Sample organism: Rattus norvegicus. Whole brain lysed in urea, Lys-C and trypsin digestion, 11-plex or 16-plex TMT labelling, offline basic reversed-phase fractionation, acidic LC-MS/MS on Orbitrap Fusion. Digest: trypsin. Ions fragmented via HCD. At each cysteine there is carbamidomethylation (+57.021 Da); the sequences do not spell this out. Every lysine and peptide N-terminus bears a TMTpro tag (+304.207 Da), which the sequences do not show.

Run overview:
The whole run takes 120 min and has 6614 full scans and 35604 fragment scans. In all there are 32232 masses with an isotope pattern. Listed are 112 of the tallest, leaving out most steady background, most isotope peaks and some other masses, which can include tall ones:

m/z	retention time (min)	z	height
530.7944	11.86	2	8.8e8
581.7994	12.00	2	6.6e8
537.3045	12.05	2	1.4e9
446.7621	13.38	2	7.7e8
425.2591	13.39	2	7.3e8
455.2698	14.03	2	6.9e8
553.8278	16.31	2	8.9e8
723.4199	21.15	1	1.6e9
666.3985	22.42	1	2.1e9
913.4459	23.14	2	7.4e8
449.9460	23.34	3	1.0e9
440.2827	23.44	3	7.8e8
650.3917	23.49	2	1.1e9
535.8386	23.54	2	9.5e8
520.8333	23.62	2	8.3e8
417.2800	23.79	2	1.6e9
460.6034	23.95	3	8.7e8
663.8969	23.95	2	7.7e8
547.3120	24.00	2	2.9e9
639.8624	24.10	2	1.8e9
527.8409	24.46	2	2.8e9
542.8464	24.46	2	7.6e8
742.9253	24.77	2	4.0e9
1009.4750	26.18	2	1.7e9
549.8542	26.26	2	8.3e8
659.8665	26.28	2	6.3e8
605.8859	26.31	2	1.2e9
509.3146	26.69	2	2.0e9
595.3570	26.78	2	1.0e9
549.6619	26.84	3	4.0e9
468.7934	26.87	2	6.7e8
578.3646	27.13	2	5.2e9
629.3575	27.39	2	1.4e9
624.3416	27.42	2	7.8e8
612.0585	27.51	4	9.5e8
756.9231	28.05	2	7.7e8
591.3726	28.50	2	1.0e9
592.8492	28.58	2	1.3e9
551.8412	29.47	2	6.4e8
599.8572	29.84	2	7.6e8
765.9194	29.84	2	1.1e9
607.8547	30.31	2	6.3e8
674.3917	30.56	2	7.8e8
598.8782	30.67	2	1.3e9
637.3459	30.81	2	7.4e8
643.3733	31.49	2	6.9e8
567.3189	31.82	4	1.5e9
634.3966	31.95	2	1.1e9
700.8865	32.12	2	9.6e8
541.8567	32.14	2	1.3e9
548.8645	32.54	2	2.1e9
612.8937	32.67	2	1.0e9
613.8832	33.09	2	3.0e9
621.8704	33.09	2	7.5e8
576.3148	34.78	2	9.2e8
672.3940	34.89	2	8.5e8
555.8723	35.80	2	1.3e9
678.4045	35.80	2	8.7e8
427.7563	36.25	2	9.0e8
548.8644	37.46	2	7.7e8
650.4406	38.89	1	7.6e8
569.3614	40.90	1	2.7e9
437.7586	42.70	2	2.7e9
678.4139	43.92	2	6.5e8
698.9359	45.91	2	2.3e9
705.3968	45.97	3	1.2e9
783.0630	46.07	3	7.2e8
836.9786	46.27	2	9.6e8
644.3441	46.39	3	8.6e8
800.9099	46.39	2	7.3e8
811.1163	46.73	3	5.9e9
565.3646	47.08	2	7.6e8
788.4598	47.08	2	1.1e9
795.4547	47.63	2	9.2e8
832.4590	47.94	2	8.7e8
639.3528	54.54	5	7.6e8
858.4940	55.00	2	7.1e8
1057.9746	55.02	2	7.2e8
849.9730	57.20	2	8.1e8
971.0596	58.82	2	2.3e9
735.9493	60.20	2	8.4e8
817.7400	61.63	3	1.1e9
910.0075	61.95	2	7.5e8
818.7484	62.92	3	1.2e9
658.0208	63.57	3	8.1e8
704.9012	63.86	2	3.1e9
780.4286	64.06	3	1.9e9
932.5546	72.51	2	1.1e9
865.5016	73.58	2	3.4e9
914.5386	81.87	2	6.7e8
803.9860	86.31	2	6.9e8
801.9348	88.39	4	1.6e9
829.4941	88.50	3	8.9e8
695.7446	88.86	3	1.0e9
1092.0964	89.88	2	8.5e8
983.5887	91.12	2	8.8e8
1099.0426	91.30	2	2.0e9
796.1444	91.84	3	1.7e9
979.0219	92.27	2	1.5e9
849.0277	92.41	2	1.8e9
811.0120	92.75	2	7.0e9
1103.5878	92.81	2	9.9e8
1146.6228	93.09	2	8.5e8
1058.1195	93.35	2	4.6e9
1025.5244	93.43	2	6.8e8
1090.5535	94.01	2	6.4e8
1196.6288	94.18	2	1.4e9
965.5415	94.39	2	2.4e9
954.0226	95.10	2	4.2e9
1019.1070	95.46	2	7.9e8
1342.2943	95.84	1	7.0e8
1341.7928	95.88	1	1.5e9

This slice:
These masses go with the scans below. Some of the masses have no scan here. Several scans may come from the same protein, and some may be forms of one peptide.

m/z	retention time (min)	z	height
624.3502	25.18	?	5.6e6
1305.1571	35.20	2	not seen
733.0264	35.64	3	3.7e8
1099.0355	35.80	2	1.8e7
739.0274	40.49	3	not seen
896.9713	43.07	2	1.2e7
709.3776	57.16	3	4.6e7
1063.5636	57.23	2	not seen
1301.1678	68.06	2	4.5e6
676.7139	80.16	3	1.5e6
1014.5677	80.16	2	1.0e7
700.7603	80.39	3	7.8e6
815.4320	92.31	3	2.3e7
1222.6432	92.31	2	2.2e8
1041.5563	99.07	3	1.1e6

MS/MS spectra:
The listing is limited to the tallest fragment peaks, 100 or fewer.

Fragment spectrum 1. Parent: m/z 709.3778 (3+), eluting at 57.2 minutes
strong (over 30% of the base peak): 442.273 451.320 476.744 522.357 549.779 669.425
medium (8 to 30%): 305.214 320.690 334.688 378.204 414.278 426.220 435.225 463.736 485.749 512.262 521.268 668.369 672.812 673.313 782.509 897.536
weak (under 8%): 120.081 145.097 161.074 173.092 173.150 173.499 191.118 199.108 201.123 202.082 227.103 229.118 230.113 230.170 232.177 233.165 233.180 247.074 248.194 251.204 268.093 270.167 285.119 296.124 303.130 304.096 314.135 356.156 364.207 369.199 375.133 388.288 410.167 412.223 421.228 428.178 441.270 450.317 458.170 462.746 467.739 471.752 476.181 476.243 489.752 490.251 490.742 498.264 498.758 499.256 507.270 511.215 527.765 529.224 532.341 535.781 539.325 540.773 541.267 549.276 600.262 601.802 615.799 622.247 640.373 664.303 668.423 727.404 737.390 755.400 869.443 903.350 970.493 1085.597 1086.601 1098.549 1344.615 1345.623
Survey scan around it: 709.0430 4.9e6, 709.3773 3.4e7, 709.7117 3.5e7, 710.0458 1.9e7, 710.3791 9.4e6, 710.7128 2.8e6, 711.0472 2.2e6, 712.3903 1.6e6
Matches:
  HPESNTAGMDIFAK - 0.99
From: Chloride intracellular channel protein 4 (Clic4, Q9Z0W7)
Annotated peaks: 451.32 = y1, 522.36 = y2, 669.43 = y3, 782.51 = y4, 897.54 = y5, 1085.60 = y7, 442.27 = b1, 539.33 = b2, 270.17 = b2 2+, 668.37 = b3, 334.69 = b3 2+, 755.40 = b4, 378.20 = b4 2+, 869.44 = b5, 435.23 = b5 2+, 970.49 = b6, 485.75 = b6 2+, 521.27 = b7 2+, 1098.55 = b8, 549.78 = b8 2+, 1344.62 = b10, 672.81 = b10 2+, 737.39 = b4-H2O, 369.20 = b4-H2O 2+, 426.22 = b5-H2O 2+, 476.74 = b6-H2O 2+, 512.26 = b7-H2O 2+, 540.77 = b8-H2O 2+, 541.27 = b8-NH3 2+, 664.30 = b10-NH3 2+, 414.28 = a1, 640.37 = a3, 727.40 = a4, 145.10 = int(TA-CO), 173.09 = int(TA), 199.11 = int(PE-CO), 201.12 = int(DI-CO), 202.08 = int(SN), 227.10 = int(PE), 229.12 = int(DI), 230.11 = int(TAG), 247.07 = int(MD), 285.12 = int(SNT-H2O), 296.12 = int(PES-H2O), 303.13 = int(SNT), 304.10 = int(GMD), 314.14 = int(PES), 375.13 = int(AGMD), 428.18 = int(PESN), 529.22 = int(PESNT), 600.26 = int(PESNTA), 120.08 = imm(F), 305.21 = intact tag, 673.31 = b10 2+ 13C, 1086.60 = y7 13C, 1345.62 = b10 13C

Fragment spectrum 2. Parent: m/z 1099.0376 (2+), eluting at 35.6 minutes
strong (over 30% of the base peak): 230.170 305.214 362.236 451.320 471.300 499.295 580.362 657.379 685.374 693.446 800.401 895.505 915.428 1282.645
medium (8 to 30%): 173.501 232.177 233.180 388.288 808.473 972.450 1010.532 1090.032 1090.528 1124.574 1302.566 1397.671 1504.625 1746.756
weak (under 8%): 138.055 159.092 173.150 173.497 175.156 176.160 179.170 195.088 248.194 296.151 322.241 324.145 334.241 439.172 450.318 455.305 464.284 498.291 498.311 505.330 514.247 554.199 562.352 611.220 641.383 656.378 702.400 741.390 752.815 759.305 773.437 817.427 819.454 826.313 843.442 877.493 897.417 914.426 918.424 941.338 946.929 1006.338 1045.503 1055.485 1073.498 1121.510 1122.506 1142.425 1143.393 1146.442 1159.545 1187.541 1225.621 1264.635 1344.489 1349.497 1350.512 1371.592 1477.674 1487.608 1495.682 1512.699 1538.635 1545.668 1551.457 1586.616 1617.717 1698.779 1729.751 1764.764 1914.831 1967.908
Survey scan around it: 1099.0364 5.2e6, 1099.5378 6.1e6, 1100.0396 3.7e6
Matches:
  GHWDDGTNDSDLEK - 0.99
From: Microtubule-associated protein 1A (Map1a, P34926)
Annotated peaks: 451.32 = y1, 580.36 = y2, 693.45 = y3, 808.47 = y4, 895.51 = y5, 1010.53 = y6, 1124.57 = y7, 1225.62 = y8, 1282.65 = y9, 1397.67 = y10, 1512.70 = y11, 1698.78 = y12, 918.42 = y13 2+, 362.24 = b1, 499.30 = b2, 685.37 = b3, 800.40 = b4, 915.43 = b5, 972.45 = b6, 1073.50 = b7, 1187.54 = b8, 1302.57 = b9, 1504.63 = b11, 752.82 = b11 2+, 1617.72 = b12, 1746.76 = b13, 562.35 = y2-H2O, 877.49 = y5-H2O, 1264.64 = y9-H2O, 1495.68 = y11-NH3, 897.42 = b5-H2O, 1055.49 = b7-H2O, 1371.59 = b10-H2O, 1487.61 = b11-NH3, 334.24 = a1, 471.30 = a2, 657.38 = a3, 1045.50 = a7, 1159.55 = a8, 1090.03 = prec-H2O 2+, 1090.53 = prec-NH3 2+, 296.15 = int(HW-CO), 324.15 = int(HW), 439.17 = int(HWD), 554.20 = int(HWDD), 159.09 = imm(W), 305.21 = intact tag

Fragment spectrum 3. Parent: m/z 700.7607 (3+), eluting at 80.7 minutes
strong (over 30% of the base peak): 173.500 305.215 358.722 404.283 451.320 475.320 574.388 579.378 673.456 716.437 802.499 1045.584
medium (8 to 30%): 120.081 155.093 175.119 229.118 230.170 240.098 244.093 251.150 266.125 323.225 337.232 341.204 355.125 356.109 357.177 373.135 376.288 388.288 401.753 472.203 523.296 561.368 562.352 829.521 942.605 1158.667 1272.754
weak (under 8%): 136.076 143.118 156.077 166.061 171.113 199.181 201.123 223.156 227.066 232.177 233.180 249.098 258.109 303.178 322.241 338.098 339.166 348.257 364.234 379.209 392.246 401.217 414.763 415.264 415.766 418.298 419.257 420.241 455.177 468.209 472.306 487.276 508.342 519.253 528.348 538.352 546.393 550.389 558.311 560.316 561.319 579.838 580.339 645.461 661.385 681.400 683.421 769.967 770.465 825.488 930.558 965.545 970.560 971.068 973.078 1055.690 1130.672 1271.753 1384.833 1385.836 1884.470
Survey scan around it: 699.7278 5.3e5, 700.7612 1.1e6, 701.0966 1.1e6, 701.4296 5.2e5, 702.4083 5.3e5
Matches:
  VAVVEQDLIIHQK - 0.99
From: Microtubule-associated protein 1A (Map1a, P34926)
Annotated peaks: 451.32 = y1, 579.38 = y2, 716.44 = y3, 358.72 = y3 2+, 829.52 = y4, 415.26 = y4 2+, 942.61 = y5, 1055.69 = y6, 528.35 = y6 2+, 404.28 = b1, 475.32 = b2, 574.39 = b3, 673.46 = b4, 802.50 = b5, 930.56 = b6, 1045.58 = b7, 1158.67 = b8, 1271.75 = b9, 1384.83 = b10, 825.49 = b12 2+, 561.37 = y2-H2O, 562.35 = y2-NH3, 376.29 = a1, 546.39 = a3, 645.46 = a4, 1130.67 = a8, 143.12 = int(AV-CO), 171.11 = int(AV), 201.12 = int(VE-CO), 223.16 = int(IH-CO), 229.12 = int(VE), 240.10 = int(EQ-H2O), 244.09 = int(QD), 251.15 = int(IH), 258.11 = int(EQ), 266.13 = int(HQ), 339.17 = int(VEQ-H2O), 355.13 = int(EQD-H2O), 357.18 = int(VEQ), 364.23 = int(IIH), 373.14 = int(EQD), 379.21 = int(IHQ), 472.20 = int(VEQD), 305.22 = intact tag, 1272.75 = b9 13C, 1385.84 = b10 13C

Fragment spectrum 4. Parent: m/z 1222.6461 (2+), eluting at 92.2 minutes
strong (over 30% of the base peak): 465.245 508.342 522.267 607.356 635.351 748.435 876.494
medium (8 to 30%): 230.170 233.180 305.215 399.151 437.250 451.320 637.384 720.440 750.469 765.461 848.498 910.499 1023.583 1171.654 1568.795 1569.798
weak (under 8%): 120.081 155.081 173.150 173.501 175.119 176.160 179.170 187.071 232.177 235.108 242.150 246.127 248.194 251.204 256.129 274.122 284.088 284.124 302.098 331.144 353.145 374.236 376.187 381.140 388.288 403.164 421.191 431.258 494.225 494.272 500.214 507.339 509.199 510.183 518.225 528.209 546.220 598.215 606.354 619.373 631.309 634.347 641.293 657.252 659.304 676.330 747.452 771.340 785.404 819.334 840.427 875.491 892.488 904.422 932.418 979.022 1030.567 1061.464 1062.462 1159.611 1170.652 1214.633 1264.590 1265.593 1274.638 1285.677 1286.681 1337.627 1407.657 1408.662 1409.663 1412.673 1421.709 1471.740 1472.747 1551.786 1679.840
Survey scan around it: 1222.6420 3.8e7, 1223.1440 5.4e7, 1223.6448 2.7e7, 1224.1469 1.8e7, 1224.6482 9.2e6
Matches:
  CGIIQPGEDFLCLEGK - 0.99
From: Plasma membrane calcium-transporting ATPase 3 (Atp2b3, Q64568)
Annotated peaks: 451.32 = y1, 508.34 = y2, 637.38 = y3, 750.47 = y4, 910.50 = y5, 1023.58 = y6, 1170.65 = y7, 1285.68 = y8, 1471.74 = y10, 1568.80 = y11, 465.25 = b1, 522.27 = b2, 635.35 = b3, 748.44 = b4, 876.49 = b5, 1030.57 = b7, 1159.61 = b8, 1274.64 = b9, 1421.71 = b10, 619.37 = y3-H2O, 892.49 = y5-H2O, 1679.84 = y12-NH3, 437.25 = a1, 494.27 = a2, 607.36 = a3, 720.44 = a4, 848.50 = a5, 155.08 = int(PG), 187.07 = int(GE), 242.15 = int(IQ), 246.13 = int(LC-CO), 274.12 = int(LC), 284.09 = int(GED-H2O), 284.12 = int(PGE), 302.10 = int(GED), 376.19 = int(DFL), 399.15 = int(PGED), 403.16 = int(CLE), 421.19 = int(FLC), 546.22 = int(PGEDF), 659.30 = int(PGEDFL), 120.08 = imm(F), 305.22 = intact tag, 1171.65 = y7 13C, 1472.75 = y10 13C, 1569.80 = y11 13C

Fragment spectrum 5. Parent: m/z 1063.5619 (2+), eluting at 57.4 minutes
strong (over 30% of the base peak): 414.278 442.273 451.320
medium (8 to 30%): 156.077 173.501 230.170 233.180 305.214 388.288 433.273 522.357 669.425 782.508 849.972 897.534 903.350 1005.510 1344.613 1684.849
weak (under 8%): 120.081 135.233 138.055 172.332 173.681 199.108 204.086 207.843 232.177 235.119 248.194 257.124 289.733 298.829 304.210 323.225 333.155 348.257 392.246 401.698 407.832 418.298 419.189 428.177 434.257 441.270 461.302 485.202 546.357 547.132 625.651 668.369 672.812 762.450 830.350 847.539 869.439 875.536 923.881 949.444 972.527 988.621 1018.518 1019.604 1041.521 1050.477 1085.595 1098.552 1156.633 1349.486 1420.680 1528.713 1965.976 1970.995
Same neutral mass as scan 1, at another charge and at about the same time. The peaks in common include scan 1's b10, b10 2+, y1, y2, y3, y4, y5 and y7.
Matches:
  HPESNTAGMDIFAK - 0.99
From: Chloride intracellular channel protein 4 (Clic4, Q9Z0W7)
Annotated peaks: 451.32 = y1, 522.36 = y2, 669.43 = y3, 782.51 = y4, 897.53 = y5, 1085.60 = y7, 1156.63 = y8, 1684.85 = y13, 442.27 = b1, 668.37 = b3, 869.44 = b5, 1041.52 = b7, 1098.55 = b8, 1344.61 = b10, 672.81 = b10 2+, 414.28 = a1, 428.18 = int(PESN), 120.08 = imm(F), 305.21 = intact tag

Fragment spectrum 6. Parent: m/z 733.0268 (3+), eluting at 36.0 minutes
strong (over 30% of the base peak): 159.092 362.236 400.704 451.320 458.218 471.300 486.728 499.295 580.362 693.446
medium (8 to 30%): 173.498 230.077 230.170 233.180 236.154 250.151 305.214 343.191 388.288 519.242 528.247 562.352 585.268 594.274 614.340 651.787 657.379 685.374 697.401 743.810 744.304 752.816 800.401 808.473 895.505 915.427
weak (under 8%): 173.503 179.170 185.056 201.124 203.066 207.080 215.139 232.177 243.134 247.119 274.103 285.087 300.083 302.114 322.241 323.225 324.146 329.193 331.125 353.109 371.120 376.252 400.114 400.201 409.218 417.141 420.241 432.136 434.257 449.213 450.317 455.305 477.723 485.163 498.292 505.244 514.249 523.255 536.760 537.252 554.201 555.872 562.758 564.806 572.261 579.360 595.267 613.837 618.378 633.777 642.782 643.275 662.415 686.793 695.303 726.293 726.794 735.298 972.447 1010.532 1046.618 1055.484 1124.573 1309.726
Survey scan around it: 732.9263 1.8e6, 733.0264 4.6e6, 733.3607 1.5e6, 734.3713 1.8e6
The same neutral mass as scan 2, at another charge and at about the same time. Shared peaks include that scan's b11 2+, y1, y2, y3, y4, y5, y6 and y7.
Matches:
  GHWDDGTNDSDLEK - 0.99
From: Microtubule-associated protein 1A (Map1a, P34926)
Annotated peaks: 451.32 = y1, 580.36 = y2, 693.45 = y3, 808.47 = y4, 895.51 = y5, 1010.53 = y6, 1124.57 = y7, 362.24 = b1, 499.30 = b2, 250.15 = b2 2+, 685.37 = b3, 343.19 = b3 2+, 800.40 = b4, 400.70 = b4 2+, 915.43 = b5, 458.22 = b5 2+, 972.45 = b6, 486.73 = b6 2+, 537.25 = b7 2+, 594.27 = b8 2+, 651.79 = b9 2+, 695.30 = b10 2+, 752.82 = b11 2+, 562.35 = y2-H2O, 449.21 = b5-H2O 2+, 477.72 = b6-H2O 2+, 1055.48 = b7-H2O, 528.25 = b7-H2O 2+, 585.27 = b8-H2O 2+, 642.78 = b9-H2O 2+, 643.28 = b9-NH3 2+, 686.79 = b10-NH3 2+, 743.81 = b11-H2O 2+, 744.30 = b11-NH3 2+, 471.30 = a2, 657.38 = a3, 185.06 = int(DS-H2O), 203.07 = int(DS), 215.14 = int(LE-CO), 230.08 = int(ND), 243.13 = int(LE), 274.10 = int(DGT), 302.11 = int(WD), 324.15 = int(HW), 331.13 = int(TND), 417.14 = int(WDD), 432.14 = int(NDSD), 554.20 = int(HWDD), 159.09 = imm(W), 305.21 = intact tag

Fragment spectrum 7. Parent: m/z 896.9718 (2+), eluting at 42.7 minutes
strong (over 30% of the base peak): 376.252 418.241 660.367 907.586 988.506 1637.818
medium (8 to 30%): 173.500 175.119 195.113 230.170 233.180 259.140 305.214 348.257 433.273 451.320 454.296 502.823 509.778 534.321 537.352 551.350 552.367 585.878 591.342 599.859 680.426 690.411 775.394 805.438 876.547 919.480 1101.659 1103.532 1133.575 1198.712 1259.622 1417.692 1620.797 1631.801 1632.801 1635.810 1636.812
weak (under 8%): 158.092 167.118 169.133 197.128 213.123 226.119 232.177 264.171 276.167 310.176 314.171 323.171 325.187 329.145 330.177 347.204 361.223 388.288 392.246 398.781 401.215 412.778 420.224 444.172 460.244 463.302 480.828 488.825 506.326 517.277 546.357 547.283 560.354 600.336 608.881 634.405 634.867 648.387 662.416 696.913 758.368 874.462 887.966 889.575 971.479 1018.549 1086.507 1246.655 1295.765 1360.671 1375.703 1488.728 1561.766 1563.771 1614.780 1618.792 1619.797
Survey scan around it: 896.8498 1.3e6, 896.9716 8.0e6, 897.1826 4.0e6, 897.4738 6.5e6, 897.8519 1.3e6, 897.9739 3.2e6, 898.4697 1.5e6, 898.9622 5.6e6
Matches:
  AGTGVDNVDLEAATR - 0.99
From: D-3-phosphoglycerate dehydrogenase (Phgdh, O08651)
Annotated peaks: 175.12 = y1, 276.17 = y2, 347.20 = y3, 418.24 = y4, 547.28 = y5, 660.37 = y6, 775.39 = y7, 874.46 = y8, 988.51 = y9, 1103.53 = y10, 1259.62 = y12, 1360.67 = y13, 1417.69 = y14, 376.25 = b1, 433.27 = b2, 534.32 = b3, 591.34 = b4, 690.41 = b5, 805.44 = b6, 919.48 = b7, 1018.55 = b8, 1133.58 = b9, 1246.66 = b10, 1375.70 = b11, 158.09 = y1-NH3, 259.14 = y2-NH3, 330.18 = y3-NH3, 401.22 = y4-NH3, 758.37 = y7-NH3, 971.48 = y9-NH3, 1086.51 = y10-NH3, 348.26 = a1, 506.33 = a3, 662.42 = a5, 887.97 = prec-H2O 2+, 314.17 = int(LEA), 329.15 = int(VDN), 444.17 = int(DNVD), 305.21 = intact tag

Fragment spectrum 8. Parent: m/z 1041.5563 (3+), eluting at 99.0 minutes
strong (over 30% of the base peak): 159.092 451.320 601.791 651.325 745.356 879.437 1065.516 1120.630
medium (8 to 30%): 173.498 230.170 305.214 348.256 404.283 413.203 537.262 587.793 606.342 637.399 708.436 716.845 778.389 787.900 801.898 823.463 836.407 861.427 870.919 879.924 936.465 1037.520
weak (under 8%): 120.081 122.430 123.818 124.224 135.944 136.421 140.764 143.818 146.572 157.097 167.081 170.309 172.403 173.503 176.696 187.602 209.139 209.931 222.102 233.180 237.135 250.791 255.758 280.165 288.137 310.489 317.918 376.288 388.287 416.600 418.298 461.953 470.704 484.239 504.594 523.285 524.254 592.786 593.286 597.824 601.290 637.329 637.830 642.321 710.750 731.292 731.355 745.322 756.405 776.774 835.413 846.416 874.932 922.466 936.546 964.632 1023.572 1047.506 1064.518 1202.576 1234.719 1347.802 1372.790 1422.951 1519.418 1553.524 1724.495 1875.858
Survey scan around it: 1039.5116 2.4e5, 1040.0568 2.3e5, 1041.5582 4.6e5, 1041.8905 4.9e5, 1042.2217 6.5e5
Matches:
  VSDGDTWHVMGLSSLLPSLDAWK - 0.99
From: D-3-phosphoglycerate dehydrogenase (Phgdh, O08651)
Annotated peaks: 451.32 = y1, 637.40 = y2, 708.44 = y3, 823.46 = y4, 936.55 = y5, 1023.57 = y6, 1120.63 = y7, 404.28 = b1, 606.34 = b3, 778.39 = b5, 879.44 = b6, 1065.52 = b7, 1202.58 = b8, 601.79 = b8 2+, 651.33 = b9 2+, 716.85 = b10 2+, 745.36 = b11 2+, 801.90 = b12 2+, 861.43 = b6-H2O, 1047.51 = b7-H2O, 592.79 = b8-H2O 2+, 642.32 = b9-H2O 2+, 836.41 = b13-H2O 2+, 879.92 = b14-H2O 2+, 936.47 = b15-H2O 2+, 376.29 = a1, 1037.52 = a7, 209.14 = int(HV-CO), 237.14 = int(HV), 288.14 = int(VMG), 413.20 = int(PSLD), 484.24 = int(PSLDA), 159.09 = imm(W), 305.21 = intact tag, 593.29 = b8-H2O 2+ 13C

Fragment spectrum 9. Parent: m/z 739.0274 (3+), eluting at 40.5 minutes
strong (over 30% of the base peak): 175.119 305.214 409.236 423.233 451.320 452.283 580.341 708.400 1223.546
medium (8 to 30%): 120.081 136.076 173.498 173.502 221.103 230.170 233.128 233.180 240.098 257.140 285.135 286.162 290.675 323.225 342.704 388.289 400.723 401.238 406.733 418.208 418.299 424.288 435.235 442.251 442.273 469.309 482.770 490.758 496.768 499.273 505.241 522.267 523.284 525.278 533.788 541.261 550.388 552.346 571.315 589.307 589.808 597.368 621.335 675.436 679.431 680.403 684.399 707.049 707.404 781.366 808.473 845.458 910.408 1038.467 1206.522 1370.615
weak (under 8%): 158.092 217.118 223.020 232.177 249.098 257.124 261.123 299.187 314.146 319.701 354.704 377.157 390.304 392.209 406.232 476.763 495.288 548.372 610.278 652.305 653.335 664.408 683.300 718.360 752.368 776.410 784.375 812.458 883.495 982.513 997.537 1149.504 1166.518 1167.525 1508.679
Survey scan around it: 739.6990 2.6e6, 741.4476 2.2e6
Matches:
  FQQHFGQQECVSPYR - 0.99
From: Adenomatous polyposis coli protein (Apc, P70478)
Annotated peaks: 175.12 = y1, 435.24 = y3, 522.27 = y4, 621.34 = y5, 781.37 = y6, 910.41 = y7, 1038.47 = y8, 1166.52 = y9, 1223.55 = y10, 1370.62 = y11, 452.28 = b1, 580.34 = b2, 708.40 = b3, 845.46 = b4, 423.23 = b4 2+, 496.77 = b5 2+, 525.28 = b6 2+, 589.31 = b7 2+, 653.34 = b8 2+, 158.09 = y1-NH3, 418.21 = y3-NH3, 505.24 = y4-NH3, 1149.50 = y9-NH3, 1206.52 = y10-NH3, 424.29 = a1, 552.35 = a2, 680.40 = a3, 233.13 = int(PY-CO), 257.12 = int(QQ), 257.14 = int(HF-CO), 261.12 = int(PY), 285.14 = int(HF), 314.15 = int(GQQ), 120.08 = imm(F), 136.08 = imm(Y), 305.21 = intact tag, 589.81 = b7 2+ 13C, 1167.53 = y9 13C

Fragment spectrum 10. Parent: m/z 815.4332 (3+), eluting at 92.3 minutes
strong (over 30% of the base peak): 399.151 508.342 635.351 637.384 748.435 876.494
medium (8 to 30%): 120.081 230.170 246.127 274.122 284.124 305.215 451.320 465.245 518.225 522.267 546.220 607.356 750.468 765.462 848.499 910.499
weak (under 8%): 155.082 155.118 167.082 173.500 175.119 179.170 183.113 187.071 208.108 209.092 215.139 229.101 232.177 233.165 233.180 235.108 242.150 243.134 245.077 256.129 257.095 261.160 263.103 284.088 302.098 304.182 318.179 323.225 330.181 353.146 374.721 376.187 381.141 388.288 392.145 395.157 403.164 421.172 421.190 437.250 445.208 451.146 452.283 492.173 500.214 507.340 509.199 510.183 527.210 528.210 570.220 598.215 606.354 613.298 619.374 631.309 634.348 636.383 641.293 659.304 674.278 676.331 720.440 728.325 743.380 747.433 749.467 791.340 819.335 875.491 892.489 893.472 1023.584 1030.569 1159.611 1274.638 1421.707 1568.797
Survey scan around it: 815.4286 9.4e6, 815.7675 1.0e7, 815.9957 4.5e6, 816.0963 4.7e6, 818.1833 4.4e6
The same neutral mass as scan 4, in a different charge state and at about the same time. The peaks in common include that scan's b10, y1, y2, y3, y4, y5, y6 and y11.
Matches:
  CGIIQPGEDFLCLEGK - 0.99
From: Plasma membrane calcium-transporting ATPase 3 (Atp2b3, Q64568)
Annotated peaks: 451.32 = y1, 508.34 = y2, 637.38 = y3, 750.47 = y4, 910.50 = y5, 1023.58 = y6, 1568.80 = y11, 465.25 = b1, 522.27 = b2, 635.35 = b3, 748.44 = b4, 876.49 = b5, 1030.57 = b7, 1159.61 = b8, 1274.64 = b9, 1421.71 = b10, 619.37 = y3-H2O, 892.49 = y5-H2O, 893.47 = y5-NH3, 437.25 = a1, 607.36 = a3, 720.44 = a4, 848.50 = a5, 155.08 = int(PG), 187.07 = int(GE), 215.14 = int(LE-CO), 233.17 = int(FL-CO), 235.11 = int(DF-CO), 242.15 = int(IQ), 243.13 = int(LE), 245.08 = int(ED), 246.13 = int(LC-CO), 261.16 = int(FL), 263.10 = int(DF), 274.12 = int(LC), 284.09 = int(GED-H2O), 284.12 = int(PGE), 302.10 = int(GED), 376.19 = int(DFL), 392.15 = int(EDF), 399.15 = int(PGED), 403.16 = int(CLE), 421.19 = int(FLC), 546.22 = int(PGEDF), 659.30 = int(PGEDFL), 120.08 = imm(F), 305.22 = intact tag

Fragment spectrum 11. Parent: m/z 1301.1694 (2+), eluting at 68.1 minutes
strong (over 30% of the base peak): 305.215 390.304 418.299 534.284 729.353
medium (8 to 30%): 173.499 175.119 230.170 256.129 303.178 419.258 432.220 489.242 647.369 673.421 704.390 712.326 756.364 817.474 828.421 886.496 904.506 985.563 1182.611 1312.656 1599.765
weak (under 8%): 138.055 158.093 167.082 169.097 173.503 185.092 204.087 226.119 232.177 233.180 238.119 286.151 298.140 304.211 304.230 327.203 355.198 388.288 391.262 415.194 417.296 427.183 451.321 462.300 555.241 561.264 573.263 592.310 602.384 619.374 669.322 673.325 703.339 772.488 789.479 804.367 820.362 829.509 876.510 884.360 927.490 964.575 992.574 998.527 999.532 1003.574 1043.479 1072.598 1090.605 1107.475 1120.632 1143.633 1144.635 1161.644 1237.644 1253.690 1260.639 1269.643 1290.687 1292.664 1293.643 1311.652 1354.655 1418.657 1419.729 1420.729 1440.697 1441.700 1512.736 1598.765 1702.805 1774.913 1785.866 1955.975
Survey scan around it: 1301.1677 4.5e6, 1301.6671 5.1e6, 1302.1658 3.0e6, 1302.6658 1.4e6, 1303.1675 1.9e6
Matches:
  NDLGLSVSAEEPSAVVPAEEQR - 0.99
From: Transmembrane protein 132A (Tmem132a, Q80WF4)
Annotated peaks: 175.12 = y1, 303.18 = y2, 432.22 = y3, 561.26 = y4, 729.35 = y6, 828.42 = y7, 927.49 = y8, 998.53 = y9, 1182.61 = y11, 1311.65 = y12, 1440.70 = y13, 756.36 = y14 2+, 1598.77 = y15, 419.26 = b1, 534.28 = b2, 647.37 = b3, 704.39 = b4, 817.47 = b5, 904.51 = b6, 1003.57 = b7, 1090.61 = b8, 1161.64 = b9, 1290.69 = b10, 1419.73 = b11, 158.09 = y1-NH3, 286.15 = y2-NH3, 415.19 = y3-NH3, 712.33 = y6-NH3, 1293.64 = y12-H2O, 886.50 = b6-H2O, 985.56 = b7-H2O, 1072.60 = b8-H2O, 1143.63 = b9-H2O, 391.26 = a1, 619.37 = a3, 789.48 = a5, 876.51 = a6, 1292.66 = prec-NH3 2+, 167.08 = int(PS-H2O), 169.10 = int(PA), 185.09 = int(PS), 238.12 = int(PSA-H2O), 256.13 = int(PSA), 298.14 = int(PAE), 355.20 = int(PSAV), 427.18 = int(AEEP), 555.24 = int(PAEEQ), 305.22 = intact tag, 999.53 = y9 13C, 1144.64 = b9-H2O 13C, 1420.73 = b11 13C, 1441.70 = y13 13C, 1599.77 = y15 13C

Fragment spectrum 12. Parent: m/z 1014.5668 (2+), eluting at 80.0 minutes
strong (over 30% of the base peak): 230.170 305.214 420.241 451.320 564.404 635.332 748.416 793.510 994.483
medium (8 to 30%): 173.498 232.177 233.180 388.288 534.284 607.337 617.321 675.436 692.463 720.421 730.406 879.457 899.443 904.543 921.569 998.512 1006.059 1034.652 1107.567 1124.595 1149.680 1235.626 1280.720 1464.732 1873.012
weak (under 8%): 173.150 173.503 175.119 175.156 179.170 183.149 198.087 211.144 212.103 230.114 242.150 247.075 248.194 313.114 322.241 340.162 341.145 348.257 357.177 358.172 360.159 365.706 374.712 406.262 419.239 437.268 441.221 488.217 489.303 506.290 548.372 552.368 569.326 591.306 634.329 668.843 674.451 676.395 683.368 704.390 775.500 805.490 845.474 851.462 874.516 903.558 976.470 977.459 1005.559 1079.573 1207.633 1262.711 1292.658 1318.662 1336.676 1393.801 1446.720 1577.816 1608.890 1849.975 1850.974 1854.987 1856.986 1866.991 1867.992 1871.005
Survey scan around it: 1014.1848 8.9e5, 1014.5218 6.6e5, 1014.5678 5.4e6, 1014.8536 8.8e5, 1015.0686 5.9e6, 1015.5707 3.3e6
Matches:
  DNTIMDLQTQLK - 0.99
From: ELKS/Rab6-interacting/CAST family member 1 (Erc1, Q811U3)
Annotated peaks: 451.32 = y1, 564.40 = y2, 692.46 = y3, 793.51 = y4, 921.57 = y5, 1034.65 = y6, 1149.68 = y7, 1280.72 = y8, 1393.80 = y9, 1608.89 = y11, 420.24 = b1, 534.28 = b2, 635.33 = b3, 748.42 = b4, 879.46 = b5, 994.48 = b6, 1107.57 = b7, 1235.63 = b8, 1336.68 = b9, 1464.73 = b10, 1577.82 = b11, 674.45 = y3-H2O, 675.44 = y3-NH3, 775.50 = y4-H2O, 903.56 = y5-H2O, 904.54 = y5-NH3, 1262.71 = y8-H2O, 617.32 = b3-H2O, 730.41 = b4-H2O, 976.47 = b6-H2O, 977.46 = b6-NH3, 1318.66 = b9-H2O, 1446.72 = b10-H2O, 506.29 = a2, 607.34 = a3, 720.42 = a4, 851.46 = a5, 1079.57 = a7, 1207.63 = a8, 1005.56 = prec-H2O 2+, 1006.06 = prec-NH3 2+, 212.10 = int(QT-H2O), 230.11 = int(QT), 242.15 = int(LQ), 247.08 = int(MD), 340.16 = int(QTQ-H2O), 357.18 = int(DLQ), 358.17 = int(QTQ), 360.16 = int(IMD), 488.22 = int(MDLQ), 305.21 = intact tag

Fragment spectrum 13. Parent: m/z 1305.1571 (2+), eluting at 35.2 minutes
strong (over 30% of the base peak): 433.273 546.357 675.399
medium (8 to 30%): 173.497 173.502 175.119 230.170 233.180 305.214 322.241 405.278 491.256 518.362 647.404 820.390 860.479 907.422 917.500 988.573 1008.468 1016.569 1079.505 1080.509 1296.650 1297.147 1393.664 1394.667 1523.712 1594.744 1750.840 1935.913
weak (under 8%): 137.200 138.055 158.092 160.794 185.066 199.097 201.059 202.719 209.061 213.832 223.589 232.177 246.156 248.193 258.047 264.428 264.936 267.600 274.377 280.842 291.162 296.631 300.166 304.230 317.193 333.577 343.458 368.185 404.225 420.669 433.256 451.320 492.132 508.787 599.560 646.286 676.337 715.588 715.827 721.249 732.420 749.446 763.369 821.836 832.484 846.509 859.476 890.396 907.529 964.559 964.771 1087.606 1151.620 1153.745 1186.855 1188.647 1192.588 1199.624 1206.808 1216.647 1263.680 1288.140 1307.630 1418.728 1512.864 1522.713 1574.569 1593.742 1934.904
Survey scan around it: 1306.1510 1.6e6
Matches:
  QLEGQGVAESNLATSGSGQSSAAR - 0.99
From: Adenomatous polyposis coli protein (Apc, P70478)
Annotated peaks: 175.12 = y1, 246.16 = y2, 317.19 = y3, 404.23 = y4, 491.26 = y5, 676.34 = y7, 763.37 = y8, 820.39 = y9, 907.42 = y10, 1008.47 = y11, 1079.51 = y12, 1192.59 = y13, 1393.66 = y15, 1522.71 = y16, 1593.74 = y17, 1934.90 = y21, 433.27 = b1, 546.36 = b2, 675.40 = b3, 732.42 = b4, 860.48 = b5, 917.50 = b6, 1016.57 = b7, 1087.61 = b8, 1216.65 = b9, 158.09 = y1-NH3, 300.17 = y3-NH3, 890.40 = y10-NH3, 1080.51 = y23-NH3 2+, 1199.62 = b9-NH3, 405.28 = a1, 518.36 = a2, 647.40 = a3, 832.48 = a5, 988.57 = a7, 1188.65 = a9, 1296.65 = prec-NH3 2+, 305.21 = intact tag, 1297.15 = prec-NH3 2+ 13C, 1394.67 = y15 13C

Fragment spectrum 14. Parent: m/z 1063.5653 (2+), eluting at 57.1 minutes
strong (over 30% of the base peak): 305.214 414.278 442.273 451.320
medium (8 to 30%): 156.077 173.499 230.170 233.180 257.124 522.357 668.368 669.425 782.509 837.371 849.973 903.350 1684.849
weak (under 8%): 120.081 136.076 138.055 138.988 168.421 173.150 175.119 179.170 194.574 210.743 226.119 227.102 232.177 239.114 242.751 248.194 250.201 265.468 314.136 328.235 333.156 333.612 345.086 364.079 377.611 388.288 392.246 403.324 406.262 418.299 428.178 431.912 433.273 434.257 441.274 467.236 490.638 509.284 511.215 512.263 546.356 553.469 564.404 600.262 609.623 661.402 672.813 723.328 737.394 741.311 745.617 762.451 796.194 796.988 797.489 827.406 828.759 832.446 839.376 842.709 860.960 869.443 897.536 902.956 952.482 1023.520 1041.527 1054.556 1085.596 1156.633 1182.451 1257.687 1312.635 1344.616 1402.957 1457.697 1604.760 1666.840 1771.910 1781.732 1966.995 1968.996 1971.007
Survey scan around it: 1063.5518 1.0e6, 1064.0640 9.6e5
Same neutral mass as scan 1, at another charge and at about the same time. Shared peaks include scan 1's b10, b10 2+, y1, y2, y3, y4, y5 and y7.
Matches:
  HPESNTAGMDIFAK - 0.99
From: Chloride intracellular channel protein 4 (Clic4, Q9Z0W7)
Annotated peaks: 451.32 = y1, 522.36 = y2, 669.43 = y3, 782.51 = y4, 897.54 = y5, 1085.60 = y7, 1156.63 = y8, 1257.69 = y9, 1684.85 = y13, 442.27 = b1, 668.37 = b3, 869.44 = b5, 1041.53 = b7, 1344.62 = b10, 672.81 = b10 2+, 1457.70 = b11, 1604.76 = b12, 1666.84 = y13-H2O, 737.39 = b4-H2O, 952.48 = b6-H2O, 1023.52 = b7-H2O, 512.26 = b7-H2O 2+, 414.28 = a1, 1054.56 = prec-H2O 2+, 227.10 = int(PE), 314.14 = int(PES), 428.18 = int(PESN), 600.26 = int(PESNTA), 120.08 = imm(F), 305.21 = intact tag

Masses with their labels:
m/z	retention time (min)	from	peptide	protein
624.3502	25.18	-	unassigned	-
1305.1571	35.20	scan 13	QLEGQGVAESNLATSGSGQSSAAR	Apc
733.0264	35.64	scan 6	GHWDDGTNDSDLEK	Map1a
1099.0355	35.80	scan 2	GHWDDGTNDSDLEK	Map1a
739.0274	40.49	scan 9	FQQHFGQQECVSPYR	Apc
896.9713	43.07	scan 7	AGTGVDNVDLEAATR	Phgdh
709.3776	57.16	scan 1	HPESNTAGMDIFAK	Clic4
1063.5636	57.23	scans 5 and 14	HPESNTAGMDIFAK	Clic4
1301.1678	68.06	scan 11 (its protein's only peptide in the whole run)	NDLGLSVSAEEPSAVVPAEEQR	Tmem132a (rests on one peptide)
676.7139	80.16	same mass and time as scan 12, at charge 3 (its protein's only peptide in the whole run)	DNTIMDLQTQLK	Erc1 (rests on one peptide)
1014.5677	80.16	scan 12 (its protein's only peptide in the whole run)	DNTIMDLQTQLK	Erc1 (rests on one peptide)
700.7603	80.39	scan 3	VAVVEQDLIIHQK	Map1a
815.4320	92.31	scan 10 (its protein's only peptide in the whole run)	CGIIQPGEDFLCLEGK	Atp2b3 (rests on one peptide)
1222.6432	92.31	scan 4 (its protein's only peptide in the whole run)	CGIIQPGEDFLCLEGK	Atp2b3 (rests on one peptide)
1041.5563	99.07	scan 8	VSDGDTWHVMGLSSLLPSLDAWK	Phgdh

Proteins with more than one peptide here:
- Scans 2, 3 and 6: 2 peptides of Microtubule-associated protein 1A (Map1a, P34926). These scans cover residues 1346-1358 and 2068-2081 of its 2774 residues.
- Scans 7 and 8: 2 peptides of D-3-phosphoglycerate dehydrogenase (Phgdh, O08651). These scans cover residues 76-90 and 500-522 of its 533 residues.
- Scans 9 and 13: 2 peptides of Adenomatous polyposis coli protein (Apc, P70478). These scans cover residues 258-281 and 1087-1101 of its 2842 residues.